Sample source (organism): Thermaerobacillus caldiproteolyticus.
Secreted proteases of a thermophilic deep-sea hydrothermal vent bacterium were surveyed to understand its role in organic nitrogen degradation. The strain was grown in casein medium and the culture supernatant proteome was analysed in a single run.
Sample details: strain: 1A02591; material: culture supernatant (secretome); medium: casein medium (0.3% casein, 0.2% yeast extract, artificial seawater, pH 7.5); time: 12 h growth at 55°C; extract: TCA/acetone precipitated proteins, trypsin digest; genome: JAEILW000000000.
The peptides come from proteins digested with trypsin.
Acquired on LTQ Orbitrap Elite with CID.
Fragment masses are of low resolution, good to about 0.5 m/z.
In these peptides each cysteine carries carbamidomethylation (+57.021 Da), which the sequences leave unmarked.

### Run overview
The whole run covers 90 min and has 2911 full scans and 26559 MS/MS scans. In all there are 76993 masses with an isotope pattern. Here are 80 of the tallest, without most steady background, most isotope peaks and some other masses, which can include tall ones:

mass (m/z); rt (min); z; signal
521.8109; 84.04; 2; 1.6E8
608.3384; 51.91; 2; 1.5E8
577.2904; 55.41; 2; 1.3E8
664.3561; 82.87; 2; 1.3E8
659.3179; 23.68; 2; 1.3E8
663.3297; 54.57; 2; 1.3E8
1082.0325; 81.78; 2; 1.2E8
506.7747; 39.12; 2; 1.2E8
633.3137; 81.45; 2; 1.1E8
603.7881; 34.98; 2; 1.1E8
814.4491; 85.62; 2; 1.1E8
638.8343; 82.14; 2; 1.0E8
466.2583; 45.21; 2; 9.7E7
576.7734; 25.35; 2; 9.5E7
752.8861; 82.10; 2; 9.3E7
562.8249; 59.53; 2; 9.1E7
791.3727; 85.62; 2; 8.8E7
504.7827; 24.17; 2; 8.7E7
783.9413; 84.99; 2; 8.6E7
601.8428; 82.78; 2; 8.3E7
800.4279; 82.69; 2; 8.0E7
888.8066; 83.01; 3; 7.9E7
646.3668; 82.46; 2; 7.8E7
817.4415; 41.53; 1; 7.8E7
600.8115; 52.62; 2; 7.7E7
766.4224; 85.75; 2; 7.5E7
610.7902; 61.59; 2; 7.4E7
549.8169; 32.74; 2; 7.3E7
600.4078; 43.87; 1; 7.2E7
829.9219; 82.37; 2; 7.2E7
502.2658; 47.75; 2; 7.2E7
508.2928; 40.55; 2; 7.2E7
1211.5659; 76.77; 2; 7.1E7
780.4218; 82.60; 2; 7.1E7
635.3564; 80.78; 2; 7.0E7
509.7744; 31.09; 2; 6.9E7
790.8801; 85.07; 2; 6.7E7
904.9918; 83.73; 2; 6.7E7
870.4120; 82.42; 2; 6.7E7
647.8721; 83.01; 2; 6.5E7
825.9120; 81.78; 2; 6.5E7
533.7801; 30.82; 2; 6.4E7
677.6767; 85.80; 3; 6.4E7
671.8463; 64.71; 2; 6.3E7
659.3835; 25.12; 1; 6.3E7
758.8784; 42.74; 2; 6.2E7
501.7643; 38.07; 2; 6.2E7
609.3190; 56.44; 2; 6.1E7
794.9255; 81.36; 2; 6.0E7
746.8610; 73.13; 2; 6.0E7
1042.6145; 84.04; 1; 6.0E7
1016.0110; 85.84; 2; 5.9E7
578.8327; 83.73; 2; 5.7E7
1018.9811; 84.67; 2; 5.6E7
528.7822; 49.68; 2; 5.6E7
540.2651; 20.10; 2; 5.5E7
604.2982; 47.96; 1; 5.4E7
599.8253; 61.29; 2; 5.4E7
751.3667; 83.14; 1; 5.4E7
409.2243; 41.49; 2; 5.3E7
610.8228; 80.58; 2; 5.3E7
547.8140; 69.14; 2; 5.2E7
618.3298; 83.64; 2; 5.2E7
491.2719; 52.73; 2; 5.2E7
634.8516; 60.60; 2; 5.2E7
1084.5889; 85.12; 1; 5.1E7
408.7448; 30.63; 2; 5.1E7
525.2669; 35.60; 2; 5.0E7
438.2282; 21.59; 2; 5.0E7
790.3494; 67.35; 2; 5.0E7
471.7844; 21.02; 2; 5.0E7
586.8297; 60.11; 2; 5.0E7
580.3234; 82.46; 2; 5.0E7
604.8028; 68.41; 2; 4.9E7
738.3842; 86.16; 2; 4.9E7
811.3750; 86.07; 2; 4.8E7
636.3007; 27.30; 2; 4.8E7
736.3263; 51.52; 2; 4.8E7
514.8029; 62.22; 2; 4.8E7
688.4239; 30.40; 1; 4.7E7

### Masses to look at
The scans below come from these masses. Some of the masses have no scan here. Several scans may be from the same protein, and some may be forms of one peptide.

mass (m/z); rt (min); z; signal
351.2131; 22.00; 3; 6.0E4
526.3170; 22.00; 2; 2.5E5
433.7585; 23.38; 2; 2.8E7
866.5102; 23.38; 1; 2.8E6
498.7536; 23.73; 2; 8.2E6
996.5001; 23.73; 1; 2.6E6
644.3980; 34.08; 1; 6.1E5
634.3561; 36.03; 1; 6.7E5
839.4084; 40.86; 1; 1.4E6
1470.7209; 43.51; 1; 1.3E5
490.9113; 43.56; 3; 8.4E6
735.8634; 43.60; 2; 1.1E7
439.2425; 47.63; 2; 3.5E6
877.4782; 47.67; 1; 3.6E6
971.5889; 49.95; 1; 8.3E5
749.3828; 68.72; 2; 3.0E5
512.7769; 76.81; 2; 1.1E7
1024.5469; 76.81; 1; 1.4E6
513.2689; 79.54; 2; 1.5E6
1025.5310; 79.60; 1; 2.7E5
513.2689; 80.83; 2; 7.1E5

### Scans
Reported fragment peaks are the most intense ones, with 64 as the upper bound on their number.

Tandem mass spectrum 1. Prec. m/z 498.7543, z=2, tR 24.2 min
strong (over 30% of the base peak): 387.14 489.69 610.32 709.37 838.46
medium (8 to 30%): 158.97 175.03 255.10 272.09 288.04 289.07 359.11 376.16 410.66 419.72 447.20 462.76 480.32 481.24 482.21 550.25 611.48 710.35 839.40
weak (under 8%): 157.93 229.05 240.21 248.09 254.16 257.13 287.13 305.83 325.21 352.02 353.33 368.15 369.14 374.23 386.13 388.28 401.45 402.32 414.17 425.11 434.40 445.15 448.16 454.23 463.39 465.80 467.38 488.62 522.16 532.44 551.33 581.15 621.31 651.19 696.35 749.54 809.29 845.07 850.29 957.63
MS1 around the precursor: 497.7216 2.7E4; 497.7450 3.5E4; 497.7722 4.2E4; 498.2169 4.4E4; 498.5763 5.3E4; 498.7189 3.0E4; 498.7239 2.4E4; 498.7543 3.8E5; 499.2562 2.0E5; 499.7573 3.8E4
Peak identities: b2 158.97, y2 248.09, b3 288.04, y3-NH3 or a4 359.11, b4-H2O 369.14, y3 376.16, b4 387.14, b4 iso1 388.28, y7-H2O 2+ 410.66, y7 2+ 419.72, y4 447.20, y4 iso1 448.16, prec-H2O 2+ 489.69, a5 522.16, b5 550.25, b5 iso1 551.33, y5 610.32, y5 iso1 611.48, b6 621.31, y6 709.37, y6 iso1 710.35, y7 838.46, y7 iso1 839.40, b8 850.29
Proposed peptides: {"SAEVYAQTK": 0.99}
Protein: Dihydrolipoyl dehydrogenase (HNR31_000138, A0A7W0BYF8, Thermaerobacillus caldiproteolyticus)

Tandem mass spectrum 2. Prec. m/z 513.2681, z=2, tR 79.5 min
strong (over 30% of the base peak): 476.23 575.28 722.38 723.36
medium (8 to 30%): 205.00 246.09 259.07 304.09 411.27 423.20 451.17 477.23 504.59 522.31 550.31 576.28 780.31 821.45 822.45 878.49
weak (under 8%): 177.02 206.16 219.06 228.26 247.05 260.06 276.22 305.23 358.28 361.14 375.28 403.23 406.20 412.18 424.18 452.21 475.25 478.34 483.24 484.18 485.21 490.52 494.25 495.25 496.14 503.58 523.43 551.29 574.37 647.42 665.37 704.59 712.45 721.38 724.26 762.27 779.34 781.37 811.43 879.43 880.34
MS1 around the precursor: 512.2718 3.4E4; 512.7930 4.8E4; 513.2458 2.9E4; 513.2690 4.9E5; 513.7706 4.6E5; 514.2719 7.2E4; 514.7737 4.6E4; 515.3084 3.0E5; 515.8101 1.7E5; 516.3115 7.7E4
Peak identities: a2 177.02, b2 205.00, y2 246.09, b3 304.09, y3 361.14, y7 2+ 411.27, a4 423.20, b4 451.17, b4 iso1 452.21, y4 476.23, y4 iso1 477.23, prec-H2O 2+ 504.59, a5 522.31, b5 550.31, b5 iso1 551.29, y5 575.28, y5 iso1 576.28, y6 722.38, y6 iso1 723.36, b7-H2O 762.27, b7 780.31, b7 iso1 781.37, y7 821.45, y7 iso1 822.45, y8 878.49, b8 879.43, b8 iso1 880.34
Proposed peptides: {"FGVFVN(deam)DVK": 0.98}
Protein: Dihydrolipoyl dehydrogenase (HNR31_000138, A0A7W0BYF8, Thermaerobacillus caldiproteolyticus)

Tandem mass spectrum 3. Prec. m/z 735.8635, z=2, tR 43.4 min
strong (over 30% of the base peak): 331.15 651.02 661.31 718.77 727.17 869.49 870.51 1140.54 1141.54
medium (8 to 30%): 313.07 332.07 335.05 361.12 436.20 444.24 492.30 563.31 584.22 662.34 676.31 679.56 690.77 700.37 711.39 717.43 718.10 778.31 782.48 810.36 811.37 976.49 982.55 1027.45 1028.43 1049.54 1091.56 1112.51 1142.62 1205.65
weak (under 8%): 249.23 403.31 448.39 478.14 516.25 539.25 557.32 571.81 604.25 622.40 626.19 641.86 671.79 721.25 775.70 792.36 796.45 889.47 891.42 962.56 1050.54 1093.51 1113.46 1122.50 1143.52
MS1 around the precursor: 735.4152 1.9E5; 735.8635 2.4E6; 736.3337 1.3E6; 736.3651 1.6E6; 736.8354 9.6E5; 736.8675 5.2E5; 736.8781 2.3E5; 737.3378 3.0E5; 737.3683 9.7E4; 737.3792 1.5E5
Peak identities: y3 331.15, y4 444.24, y10 2+ 571.81, b6-H2O 584.22, y5 604.25, y11 2+ 622.40, y12-H2O 2+ 641.86, y12 2+ 651.02, y6 661.31, y6 iso1 662.34, y13 2+ 679.56, a7 711.39, b7-H2O 721.25, prec-H2O 2+ 727.17, b8-H2O 792.36, b8 810.36, b8 iso1 811.37, y8 869.49, y8 iso1 870.51, y9 982.55, b10 1027.45, b10 iso1 1028.43, a11 1112.51, b11-H2O 1122.50, b11 1140.54, b11 iso1 1141.54
Proposed peptides: {"LGGTCLHAGCIPSK": 0.99}
Protein: Dihydrolipoyl dehydrogenase (HNR31_000138, A0A7W0BYF8, Thermaerobacillus caldiproteolyticus)

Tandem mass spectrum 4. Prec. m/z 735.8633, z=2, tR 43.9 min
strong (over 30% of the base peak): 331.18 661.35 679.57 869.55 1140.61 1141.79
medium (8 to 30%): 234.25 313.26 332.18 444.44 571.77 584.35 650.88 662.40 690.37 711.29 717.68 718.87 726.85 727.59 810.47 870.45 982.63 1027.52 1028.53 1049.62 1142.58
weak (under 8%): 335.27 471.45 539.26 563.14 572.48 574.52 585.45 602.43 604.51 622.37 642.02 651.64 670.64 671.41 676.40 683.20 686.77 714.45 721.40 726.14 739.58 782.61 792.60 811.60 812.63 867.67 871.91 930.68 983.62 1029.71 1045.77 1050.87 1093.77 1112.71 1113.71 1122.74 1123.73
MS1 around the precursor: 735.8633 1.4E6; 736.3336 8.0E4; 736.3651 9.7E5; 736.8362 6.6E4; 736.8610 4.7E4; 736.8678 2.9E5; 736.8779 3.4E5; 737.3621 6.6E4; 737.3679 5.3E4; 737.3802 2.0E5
The same precursor as scan 3. The peaks in common include that scan's y5, y6, y8, y9, y10 2+, y11 2+, y12 2+ and y13 2+.
Peak identities: y2 234.25, y3-H2O 313.26, y3 331.18, y4 444.44, y10 2+ 571.77, a6 574.52, b6-H2O 584.35, b6-H2O iso1 585.45, b6 602.43, y5 604.51, y11 2+ 622.37, y12 2+ 650.88, y6 661.35, y6 iso1 662.40, y13 2+ 679.57, y7-H2O 714.45, b7-H2O 721.40, prec-H2O 2+ 726.85, b8-H2O 792.60, b8 810.47, b8 iso1 811.60, y8 869.55, y8 iso1 870.45, y9 982.63, y9 iso1 983.62, b10 1027.52, b10 iso1 1028.53, b11 1140.61, b11 iso1 1141.79, y10 1142.58
Proposed peptides: {"LGGTCLHAGCIPSK": 0.99}
Protein: Dihydrolipoyl dehydrogenase (HNR31_000138, A0A7W0BYF8, Thermaerobacillus caldiproteolyticus)

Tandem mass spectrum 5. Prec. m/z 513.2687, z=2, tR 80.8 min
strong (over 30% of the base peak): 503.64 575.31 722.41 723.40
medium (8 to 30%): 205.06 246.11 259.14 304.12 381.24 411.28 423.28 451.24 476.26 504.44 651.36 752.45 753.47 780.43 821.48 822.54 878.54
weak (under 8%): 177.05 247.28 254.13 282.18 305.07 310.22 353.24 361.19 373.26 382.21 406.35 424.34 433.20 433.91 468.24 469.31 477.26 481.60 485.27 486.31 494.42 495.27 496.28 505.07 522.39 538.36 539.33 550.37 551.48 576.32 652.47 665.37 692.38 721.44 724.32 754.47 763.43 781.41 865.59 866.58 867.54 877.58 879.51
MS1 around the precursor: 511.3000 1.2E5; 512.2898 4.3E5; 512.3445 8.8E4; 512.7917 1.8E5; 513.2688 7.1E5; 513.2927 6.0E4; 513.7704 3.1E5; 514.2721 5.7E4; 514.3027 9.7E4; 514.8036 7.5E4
Same precursor as scan 2. Recurring here: scan 2's y2, y3, y4, y5, y6, y7, y7 2+ and y8.
Peak identities: a2 177.05, b2 205.06, y2 246.11, b3 304.12, y3 361.19, y7 2+ 411.28, a4 423.28, b4-H2O 433.20, b4 451.24, y4 476.26, y4 iso1 477.26, b5 550.37, b5 iso1 551.48, y5 575.31, y5 iso1 576.32, b6 665.37, y6 722.41, y6 iso1 723.40, b7-NH3 763.43, b7 780.43, b7 iso1 781.41, y7 821.48, y7 iso1 822.54, y8 878.54
Proposed peptides: {"FGVFVN(deam)DVK": 0.99}
Protein: Dihydrolipoyl dehydrogenase (HNR31_000138, A0A7W0BYF8, Thermaerobacillus caldiproteolyticus)

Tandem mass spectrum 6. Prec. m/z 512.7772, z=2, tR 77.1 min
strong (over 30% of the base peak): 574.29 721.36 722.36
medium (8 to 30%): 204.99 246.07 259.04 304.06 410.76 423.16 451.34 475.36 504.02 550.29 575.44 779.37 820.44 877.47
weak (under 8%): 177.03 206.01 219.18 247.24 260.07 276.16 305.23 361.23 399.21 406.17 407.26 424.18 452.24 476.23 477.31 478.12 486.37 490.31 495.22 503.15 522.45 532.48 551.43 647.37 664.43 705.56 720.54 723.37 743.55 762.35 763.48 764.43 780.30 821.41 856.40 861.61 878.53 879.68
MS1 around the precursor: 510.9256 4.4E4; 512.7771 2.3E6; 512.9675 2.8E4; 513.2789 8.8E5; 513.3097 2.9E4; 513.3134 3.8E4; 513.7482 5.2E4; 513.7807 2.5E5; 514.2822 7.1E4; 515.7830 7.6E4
Compared with scan 2, this peptide measures about 0.98 Da lighter. The peaks in common include scan 2's b2, b3, b4, b5 and y2.
Peak identities: a2 177.03, b2 204.99, y2 246.07, b3 304.06, y7 2+ 410.76, a4 423.16, b4 451.34, b4 iso1 452.24, y4 475.36, y4 iso1 476.23, prec-H2O 2+ 504.02, b5 550.29, b5 iso1 551.43, y5 574.29, y5 iso1 575.44, y6 721.36, y6 iso1 722.36, b7 779.37, b7 iso1 780.30, y7 820.44, y7 iso1 821.41, y8 877.47
Proposed peptides: {"FGVFVNDVK": 0.99}
Protein: Dihydrolipoyl dehydrogenase (HNR31_000138, A0A7W0BYF8, Thermaerobacillus caldiproteolyticus)

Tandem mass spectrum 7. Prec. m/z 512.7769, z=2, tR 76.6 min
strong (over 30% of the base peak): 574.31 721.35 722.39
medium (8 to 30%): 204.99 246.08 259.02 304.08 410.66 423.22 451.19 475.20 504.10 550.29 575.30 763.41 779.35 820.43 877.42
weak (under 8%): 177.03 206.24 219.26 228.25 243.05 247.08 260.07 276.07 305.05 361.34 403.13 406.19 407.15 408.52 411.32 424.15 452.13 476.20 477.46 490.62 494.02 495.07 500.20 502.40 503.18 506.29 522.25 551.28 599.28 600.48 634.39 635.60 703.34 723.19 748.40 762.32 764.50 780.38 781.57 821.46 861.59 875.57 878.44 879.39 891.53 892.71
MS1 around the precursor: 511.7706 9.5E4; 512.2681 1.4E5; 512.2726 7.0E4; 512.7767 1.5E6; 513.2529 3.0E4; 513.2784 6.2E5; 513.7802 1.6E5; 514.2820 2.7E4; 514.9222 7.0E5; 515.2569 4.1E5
The same precursor as scan 6. Recurring here: scan 6's b7, y2, y4, y5, y6, y7, y7 2+ and y8.
Peak identities: b2 204.99, y2 246.08, a3 276.07, b3 304.08, y7 2+ 410.66, a4 423.22, b4 451.19, b4 iso1 452.13, y4 475.20, y4 iso1 476.20, a5 522.25, b5 550.29, b5 iso1 551.28, y5 574.31, y5 iso1 575.30, y6 721.35, y6 iso1 722.39, b7-NH3 762.32, b7 779.35, b7 iso1 780.38, y7 820.43, y7 iso1 821.46, y8 877.42, b8 878.44, b8 iso1 879.39
Proposed peptides: {"FGVFVNDVK": 0.99}
Protein: Dihydrolipoyl dehydrogenase (HNR31_000138, A0A7W0BYF8, Thermaerobacillus caldiproteolyticus)

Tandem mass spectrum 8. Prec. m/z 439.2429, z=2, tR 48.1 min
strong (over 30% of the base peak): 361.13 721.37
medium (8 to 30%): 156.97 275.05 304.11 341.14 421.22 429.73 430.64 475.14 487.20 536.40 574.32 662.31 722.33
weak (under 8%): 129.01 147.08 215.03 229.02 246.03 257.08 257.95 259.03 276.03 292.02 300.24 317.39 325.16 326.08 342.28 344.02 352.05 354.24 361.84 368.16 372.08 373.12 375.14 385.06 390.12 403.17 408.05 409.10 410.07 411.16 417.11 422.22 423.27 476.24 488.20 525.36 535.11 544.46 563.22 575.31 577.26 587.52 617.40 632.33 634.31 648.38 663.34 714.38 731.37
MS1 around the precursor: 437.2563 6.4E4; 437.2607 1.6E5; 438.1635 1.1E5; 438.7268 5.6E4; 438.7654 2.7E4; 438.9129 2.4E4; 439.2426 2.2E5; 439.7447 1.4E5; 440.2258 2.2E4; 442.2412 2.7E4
Compared with scan 7, the neutral mass is about 147.07 Da lighter. Recurring here: that scan's y2, y4, y5 and y6. Shifted by that mass: that scan's b3 to 156.97 (b2 here), b4 to 304.11 (b3 here), b5 to 403.17 (b4 here), b7 to 632.33 (b6 here), b8 to 731.37 (b7 here).
Peak identities: y1 147.08, b2 156.97, y2 246.03, b3 304.11, y3 361.13, a4 375.14, b4 403.17, y4 475.14, y4 iso1 476.24, y5 574.32, y5 iso1 575.31, b6 632.33, b7-NH3 714.38, y6 721.37, y6 iso1 722.33, b7 731.37
Proposed peptides: {"GVFVNDVK": 0.99}
Protein: Dihydrolipoyl dehydrogenase (HNR31_000138, A0A7W0BYF8, Thermaerobacillus caldiproteolyticus)

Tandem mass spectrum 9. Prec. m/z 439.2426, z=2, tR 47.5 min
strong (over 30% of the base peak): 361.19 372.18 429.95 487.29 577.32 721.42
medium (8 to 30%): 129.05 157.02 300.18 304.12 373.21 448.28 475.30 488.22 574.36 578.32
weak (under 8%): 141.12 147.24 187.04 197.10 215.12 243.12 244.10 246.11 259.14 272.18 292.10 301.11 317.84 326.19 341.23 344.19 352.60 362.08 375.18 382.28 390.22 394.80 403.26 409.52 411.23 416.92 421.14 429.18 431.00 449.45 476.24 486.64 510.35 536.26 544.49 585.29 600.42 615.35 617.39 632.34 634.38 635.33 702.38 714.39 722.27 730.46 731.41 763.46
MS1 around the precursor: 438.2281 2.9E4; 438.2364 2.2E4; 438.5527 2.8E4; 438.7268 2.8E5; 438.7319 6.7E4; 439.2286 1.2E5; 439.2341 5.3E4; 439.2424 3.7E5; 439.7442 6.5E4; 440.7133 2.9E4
The same precursor as scan 8. The peaks in common include scan 8's b6, b7, y1, y2, y3, y4, y5 and y6.
Peak identities: a2 or y1-H2O 129.05, y1 147.24, b2 157.02, y2 246.11, b3 304.12, y3-NH3 344.19, y3 361.19, y3 iso1 362.08, b4 403.26, prec-H2O 2+ 429.95, y4 475.30, y4 iso1 476.24, y5 574.36, b6-NH3 615.35, b6 632.34, b7-NH3 714.39, y6 721.42, y6 iso1 722.27, b7 731.41
Proposed peptides: {"GVFVNDVK": 0.99}
Protein: Dihydrolipoyl dehydrogenase (HNR31_000138, A0A7W0BYF8, Thermaerobacillus caldiproteolyticus)

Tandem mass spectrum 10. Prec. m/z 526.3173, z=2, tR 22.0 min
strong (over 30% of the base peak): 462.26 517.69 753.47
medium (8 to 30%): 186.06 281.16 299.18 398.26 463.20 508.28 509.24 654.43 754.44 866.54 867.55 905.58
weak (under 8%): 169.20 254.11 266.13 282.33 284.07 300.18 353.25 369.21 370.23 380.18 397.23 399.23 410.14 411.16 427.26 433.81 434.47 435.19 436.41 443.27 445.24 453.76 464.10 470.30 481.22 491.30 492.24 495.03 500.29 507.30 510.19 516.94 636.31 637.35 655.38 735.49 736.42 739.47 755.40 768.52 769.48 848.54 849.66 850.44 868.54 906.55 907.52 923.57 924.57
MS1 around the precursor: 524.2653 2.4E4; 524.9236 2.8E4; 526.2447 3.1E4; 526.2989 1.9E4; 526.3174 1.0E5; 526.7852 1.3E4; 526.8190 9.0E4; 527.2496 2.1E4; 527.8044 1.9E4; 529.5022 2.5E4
Peak identities: b2-NH3 169.20, b2 186.06, b3-H2O 281.16, b3 299.18, y3 397.23, b4 398.26, b4 iso1 399.23, y7 2+ 433.81, y4-H2O 507.30, y4-NH3 508.28, b5-H2O 509.24, prec-H2O 2+ 517.69, y5-H2O 636.31, y5 654.43, y6-H2O 735.49, y6 753.47, y6 iso1 754.44, b7 768.52, b7 iso1 769.48, y7-H2O 848.54, y7-H2O iso1 849.66, y7 866.54, y7 iso1 867.55, b8 905.58, b8 iso1 906.55
Proposed peptides: {"GKIVEQLHK": 0.95}
Protein: Dihydrolipoyl dehydrogenase (HNR31_000138, A0A7W0BYF8, Thermaerobacillus caldiproteolyticus)

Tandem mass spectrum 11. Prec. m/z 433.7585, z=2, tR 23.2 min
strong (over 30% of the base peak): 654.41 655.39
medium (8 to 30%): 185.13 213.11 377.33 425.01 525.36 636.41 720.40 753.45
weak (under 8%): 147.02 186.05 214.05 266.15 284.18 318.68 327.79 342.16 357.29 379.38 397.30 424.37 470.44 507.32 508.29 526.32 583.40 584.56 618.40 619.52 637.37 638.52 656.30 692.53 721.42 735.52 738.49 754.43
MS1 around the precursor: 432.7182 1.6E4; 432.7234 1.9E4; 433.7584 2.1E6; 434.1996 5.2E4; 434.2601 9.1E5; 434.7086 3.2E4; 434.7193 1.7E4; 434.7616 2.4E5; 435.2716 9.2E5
Compared with scan 10, this peptide measures about 185.12 Da lighter. Recurring here: that scan's y3, y5 and y6. Moved by the same mass: that scan's b4 to 213.11 (b2 here), b7 to 583.40 (b5 here), b8 to 720.40 (b6 here).
Peak identities: y1 147.02, a2 185.13, b2 213.11, y2-H2O 266.15, y2 284.18, y5-H2O 2+ 318.68, y5 2+ 327.79, b3 342.16, y6 2+ 377.33, y3 397.30, prec-H2O 2+ 425.01, y4-H2O 507.32, y4-NH3 508.29, y4 525.36, y4 iso1 526.32, b5 583.40, b5 iso1 584.56, y5-H2O 636.41, y5 654.41, y5 iso1 655.39, b6 720.40, b6 iso1 721.42, y6 753.45, y6 iso1 754.43
Proposed peptides: {"IVEQLHK": 0.99}
Protein: Dihydrolipoyl dehydrogenase (HNR31_000138, A0A7W0BYF8, Thermaerobacillus caldiproteolyticus)

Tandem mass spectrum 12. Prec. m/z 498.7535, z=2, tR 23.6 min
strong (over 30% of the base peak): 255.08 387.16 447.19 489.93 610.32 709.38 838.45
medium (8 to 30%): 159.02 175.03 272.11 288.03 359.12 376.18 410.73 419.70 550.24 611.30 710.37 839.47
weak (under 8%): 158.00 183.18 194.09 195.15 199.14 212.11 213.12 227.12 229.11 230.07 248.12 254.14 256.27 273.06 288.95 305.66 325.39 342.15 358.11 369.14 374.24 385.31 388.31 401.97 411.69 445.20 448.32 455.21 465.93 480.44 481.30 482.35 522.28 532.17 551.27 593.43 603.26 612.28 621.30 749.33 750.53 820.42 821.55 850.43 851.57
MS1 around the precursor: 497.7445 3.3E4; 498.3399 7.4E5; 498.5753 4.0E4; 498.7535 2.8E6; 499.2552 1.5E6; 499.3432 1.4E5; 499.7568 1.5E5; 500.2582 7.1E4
Same precursor as scan 1. Shared peaks include that scan's b8, y2, y3, y4, y5, y6, y7 and y7 2+.
Peak identities: b2 159.02, y2 248.12, b3 288.03, y5 2+ 305.66, y3-H2O 358.11, y3-NH3 or a4 359.12, b4-H2O 369.14, y3 376.18, b4 387.16, b4 iso1 388.31, y7-H2O 2+ 410.73, y7 2+ 419.70, y4 447.19, y4 iso1 448.32, prec-H2O 2+ 489.93, a5 522.28, b5-H2O 532.17, b5 550.24, b5 iso1 551.27, y5 610.32, y5 iso1 611.30, b6 621.30, y6 709.38, y6 iso1 710.37, b7 749.33, y7 838.45, y7 iso1 839.47, b8 850.43, b8 iso1 851.57
Proposed peptides: {"SAEVYAQTK": 0.99}
Protein: Dihydrolipoyl dehydrogenase (HNR31_000138, A0A7W0BYF8, Thermaerobacillus caldiproteolyticus)

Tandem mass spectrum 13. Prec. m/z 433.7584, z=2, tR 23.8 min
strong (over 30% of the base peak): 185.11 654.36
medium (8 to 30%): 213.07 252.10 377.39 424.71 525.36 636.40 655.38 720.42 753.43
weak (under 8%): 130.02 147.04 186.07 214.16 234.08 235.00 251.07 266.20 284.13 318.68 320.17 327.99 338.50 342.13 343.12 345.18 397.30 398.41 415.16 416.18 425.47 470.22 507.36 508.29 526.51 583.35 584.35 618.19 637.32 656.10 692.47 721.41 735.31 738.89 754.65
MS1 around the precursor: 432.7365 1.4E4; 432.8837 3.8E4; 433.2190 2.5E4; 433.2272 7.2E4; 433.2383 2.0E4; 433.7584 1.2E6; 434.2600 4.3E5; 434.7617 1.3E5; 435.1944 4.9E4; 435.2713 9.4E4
Same precursor as scan 11. The peaks in common include that scan's b6, y1, y2, y3, y4, y5, y6 and y6 2+.
Peak identities: y1 147.04, a2 185.11, b2 213.07, y2-H2O 266.20, y2 284.13, y6 2+ 377.39, y3 397.30, y3 iso1 398.41, prec-H2O 2+ 424.71, b4 470.22, y4-H2O 507.36, y4 525.36, y4 iso1 526.51, b5 583.35, b5 iso1 584.35, y5-H2O 636.40, y5 654.36, y5 iso1 655.38, a6 692.47, b6 720.42, b6 iso1 721.41, y6 753.43
Proposed peptides: {"IVEQLHK": 0.99}
Protein: Dihydrolipoyl dehydrogenase (HNR31_000138, A0A7W0BYF8, Thermaerobacillus caldiproteolyticus)

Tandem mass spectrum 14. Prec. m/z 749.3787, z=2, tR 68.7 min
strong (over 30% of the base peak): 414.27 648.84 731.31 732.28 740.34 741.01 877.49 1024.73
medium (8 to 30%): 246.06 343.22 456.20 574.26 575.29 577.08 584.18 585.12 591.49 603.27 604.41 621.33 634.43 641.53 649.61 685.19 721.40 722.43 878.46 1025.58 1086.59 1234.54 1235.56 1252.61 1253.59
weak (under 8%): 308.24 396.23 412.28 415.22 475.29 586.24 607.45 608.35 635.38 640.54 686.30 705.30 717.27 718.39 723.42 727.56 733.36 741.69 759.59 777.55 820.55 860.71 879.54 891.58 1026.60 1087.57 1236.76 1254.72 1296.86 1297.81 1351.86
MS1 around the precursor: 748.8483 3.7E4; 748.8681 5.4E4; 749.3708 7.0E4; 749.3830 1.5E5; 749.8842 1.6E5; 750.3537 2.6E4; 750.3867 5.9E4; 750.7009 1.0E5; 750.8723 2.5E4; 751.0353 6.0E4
Relative to scan 6, the neutral mass is about 473.20 Da heavier. The peaks in common include that scan's y2, y4, y5, y6, y7 and y8. Moved by the same mass: scan 6's b7 to 1252.61 (b11 here).
Peak identities: y2 246.06, y3-H2O 343.22, b4-H2O 456.20, y4 475.29, y5 574.26, y10 2+ 577.08, b5-H2O 603.27, b5-H2O iso1 604.41, b5 621.33, y11 2+ 641.53, y12 2+ 685.19, y6 721.40, y6 iso1 722.43, prec-H2O 2+ 740.34, y7 820.55, y8 877.49, y8 iso1 878.46, y9 1024.73, y9 iso1 1025.58, b11-H2O 1234.54, b11 1252.61, b11 iso1 1253.59
Proposed peptides: {"ESEKFGVFVNDVK": 0.90}
Protein: Dihydrolipoyl dehydrogenase (HNR31_000138, A0A7W0BYF8, Thermaerobacillus caldiproteolyticus)

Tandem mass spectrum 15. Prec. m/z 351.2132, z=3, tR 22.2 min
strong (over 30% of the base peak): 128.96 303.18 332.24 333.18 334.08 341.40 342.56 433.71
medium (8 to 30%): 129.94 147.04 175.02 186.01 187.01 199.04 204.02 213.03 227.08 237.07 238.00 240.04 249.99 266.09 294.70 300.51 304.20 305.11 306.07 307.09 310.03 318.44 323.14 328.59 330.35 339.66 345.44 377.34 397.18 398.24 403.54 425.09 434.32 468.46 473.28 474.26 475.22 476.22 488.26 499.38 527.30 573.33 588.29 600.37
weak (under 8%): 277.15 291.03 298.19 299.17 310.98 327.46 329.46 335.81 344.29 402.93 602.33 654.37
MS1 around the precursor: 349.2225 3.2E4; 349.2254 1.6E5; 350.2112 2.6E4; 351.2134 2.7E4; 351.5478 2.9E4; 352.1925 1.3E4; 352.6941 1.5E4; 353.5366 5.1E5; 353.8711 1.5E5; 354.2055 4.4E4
The same neutral mass as scan 10, in a different charge state and at about the same time. The peaks in common include scan 10's b2, y3, y5 and y7 2+.
Peak identities: y1-H2O 128.96, y1 147.04, b2 186.01, y2-H2O 266.09, y8 3+ 332.24, prec-H2O 3+ 345.44, y6 2+ 377.34, y3 397.18, y7 2+ 433.71, b5 527.30, y5 654.37
Proposed peptides: {"GKIVEQLHK": 0.70}
Protein: Dihydrolipoyl dehydrogenase (HNR31_000138, A0A7W0BYF8, Thermaerobacillus caldiproteolyticus), if the peptide is right

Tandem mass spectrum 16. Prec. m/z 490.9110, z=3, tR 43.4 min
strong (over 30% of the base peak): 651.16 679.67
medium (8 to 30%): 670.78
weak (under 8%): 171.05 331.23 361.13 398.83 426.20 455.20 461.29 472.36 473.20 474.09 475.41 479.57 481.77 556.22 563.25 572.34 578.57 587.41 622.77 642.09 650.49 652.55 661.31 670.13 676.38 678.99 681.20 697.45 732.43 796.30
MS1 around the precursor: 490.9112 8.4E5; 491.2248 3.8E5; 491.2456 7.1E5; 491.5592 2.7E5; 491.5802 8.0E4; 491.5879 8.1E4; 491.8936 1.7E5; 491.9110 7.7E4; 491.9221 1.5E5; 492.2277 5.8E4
Peak identities: b2 171.05, b7-H2O 2+ 361.13, y12 2+ 651.16, y13-NH3 2+ or y13-H2O 2+ 670.78, y13 2+ 679.67, y7 732.43
Proposed peptides: {"LGGTCLHAGCIPSK": 0.90}
Protein: Dihydrolipoyl dehydrogenase (HNR31_000138, A0A7W0BYF8, Thermaerobacillus caldiproteolyticus)

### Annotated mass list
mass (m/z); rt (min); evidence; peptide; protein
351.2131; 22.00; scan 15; GKIVEQLHK (uncertain); Dihydrolipoyl dehydrogenase (A0A7W0BYF8), if the peptide is right
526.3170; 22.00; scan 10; GKIVEQLHK; Dihydrolipoyl dehydrogenase (A0A7W0BYF8)
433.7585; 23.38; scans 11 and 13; IVEQLHK; Dihydrolipoyl dehydrogenase (A0A7W0BYF8)
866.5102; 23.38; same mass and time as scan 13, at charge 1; IVEQLHK; Dihydrolipoyl dehydrogenase (A0A7W0BYF8)
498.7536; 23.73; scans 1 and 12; SAEVYAQTK; Dihydrolipoyl dehydrogenase (A0A7W0BYF8)
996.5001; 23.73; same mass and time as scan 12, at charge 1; SAEVYAQTK; Dihydrolipoyl dehydrogenase (A0A7W0BYF8)
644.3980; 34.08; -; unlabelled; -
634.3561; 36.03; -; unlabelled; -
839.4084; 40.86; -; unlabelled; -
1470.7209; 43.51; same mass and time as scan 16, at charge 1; LGGTCLHAGCIPSK; Dihydrolipoyl dehydrogenase (A0A7W0BYF8)
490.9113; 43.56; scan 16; LGGTCLHAGCIPSK; Dihydrolipoyl dehydrogenase (A0A7W0BYF8)
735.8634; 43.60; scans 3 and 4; LGGTCLHAGCIPSK; Dihydrolipoyl dehydrogenase (A0A7W0BYF8)
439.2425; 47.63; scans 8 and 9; GVFVNDVK; Dihydrolipoyl dehydrogenase (A0A7W0BYF8)
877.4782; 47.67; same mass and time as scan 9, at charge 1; GVFVNDVK; Dihydrolipoyl dehydrogenase (A0A7W0BYF8)
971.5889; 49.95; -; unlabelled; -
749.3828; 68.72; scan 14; ESEKFGVFVNDVK; Dihydrolipoyl dehydrogenase (A0A7W0BYF8)
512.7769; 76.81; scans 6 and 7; FGVFVNDVK; Dihydrolipoyl dehydrogenase (A0A7W0BYF8)
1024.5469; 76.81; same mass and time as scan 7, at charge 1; FGVFVNDVK; Dihydrolipoyl dehydrogenase (A0A7W0BYF8)
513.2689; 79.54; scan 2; FGVFVN(deam)DVK; Dihydrolipoyl dehydrogenase (A0A7W0BYF8)
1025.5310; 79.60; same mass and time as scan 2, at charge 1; FGVFVN(deam)DVK; Dihydrolipoyl dehydrogenase (A0A7W0BYF8)
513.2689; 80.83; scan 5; FGVFVN(deam)DVK; Dihydrolipoyl dehydrogenase (A0A7W0BYF8)

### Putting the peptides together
- Scans 1, 2, 3, 4, 5, 6, 7, 8, 9, 10, 11, 12, 13, 14 and 16: 7 peptides of Dihydrolipoyl dehydrogenase (HNR31_000138, A0A7W0BYF8, Thermaerobacillus caldiproteolyticus). These scans cover residues 38-51, 56-77 and 88-96 of its 473 residues. Scan 15 may belong here too.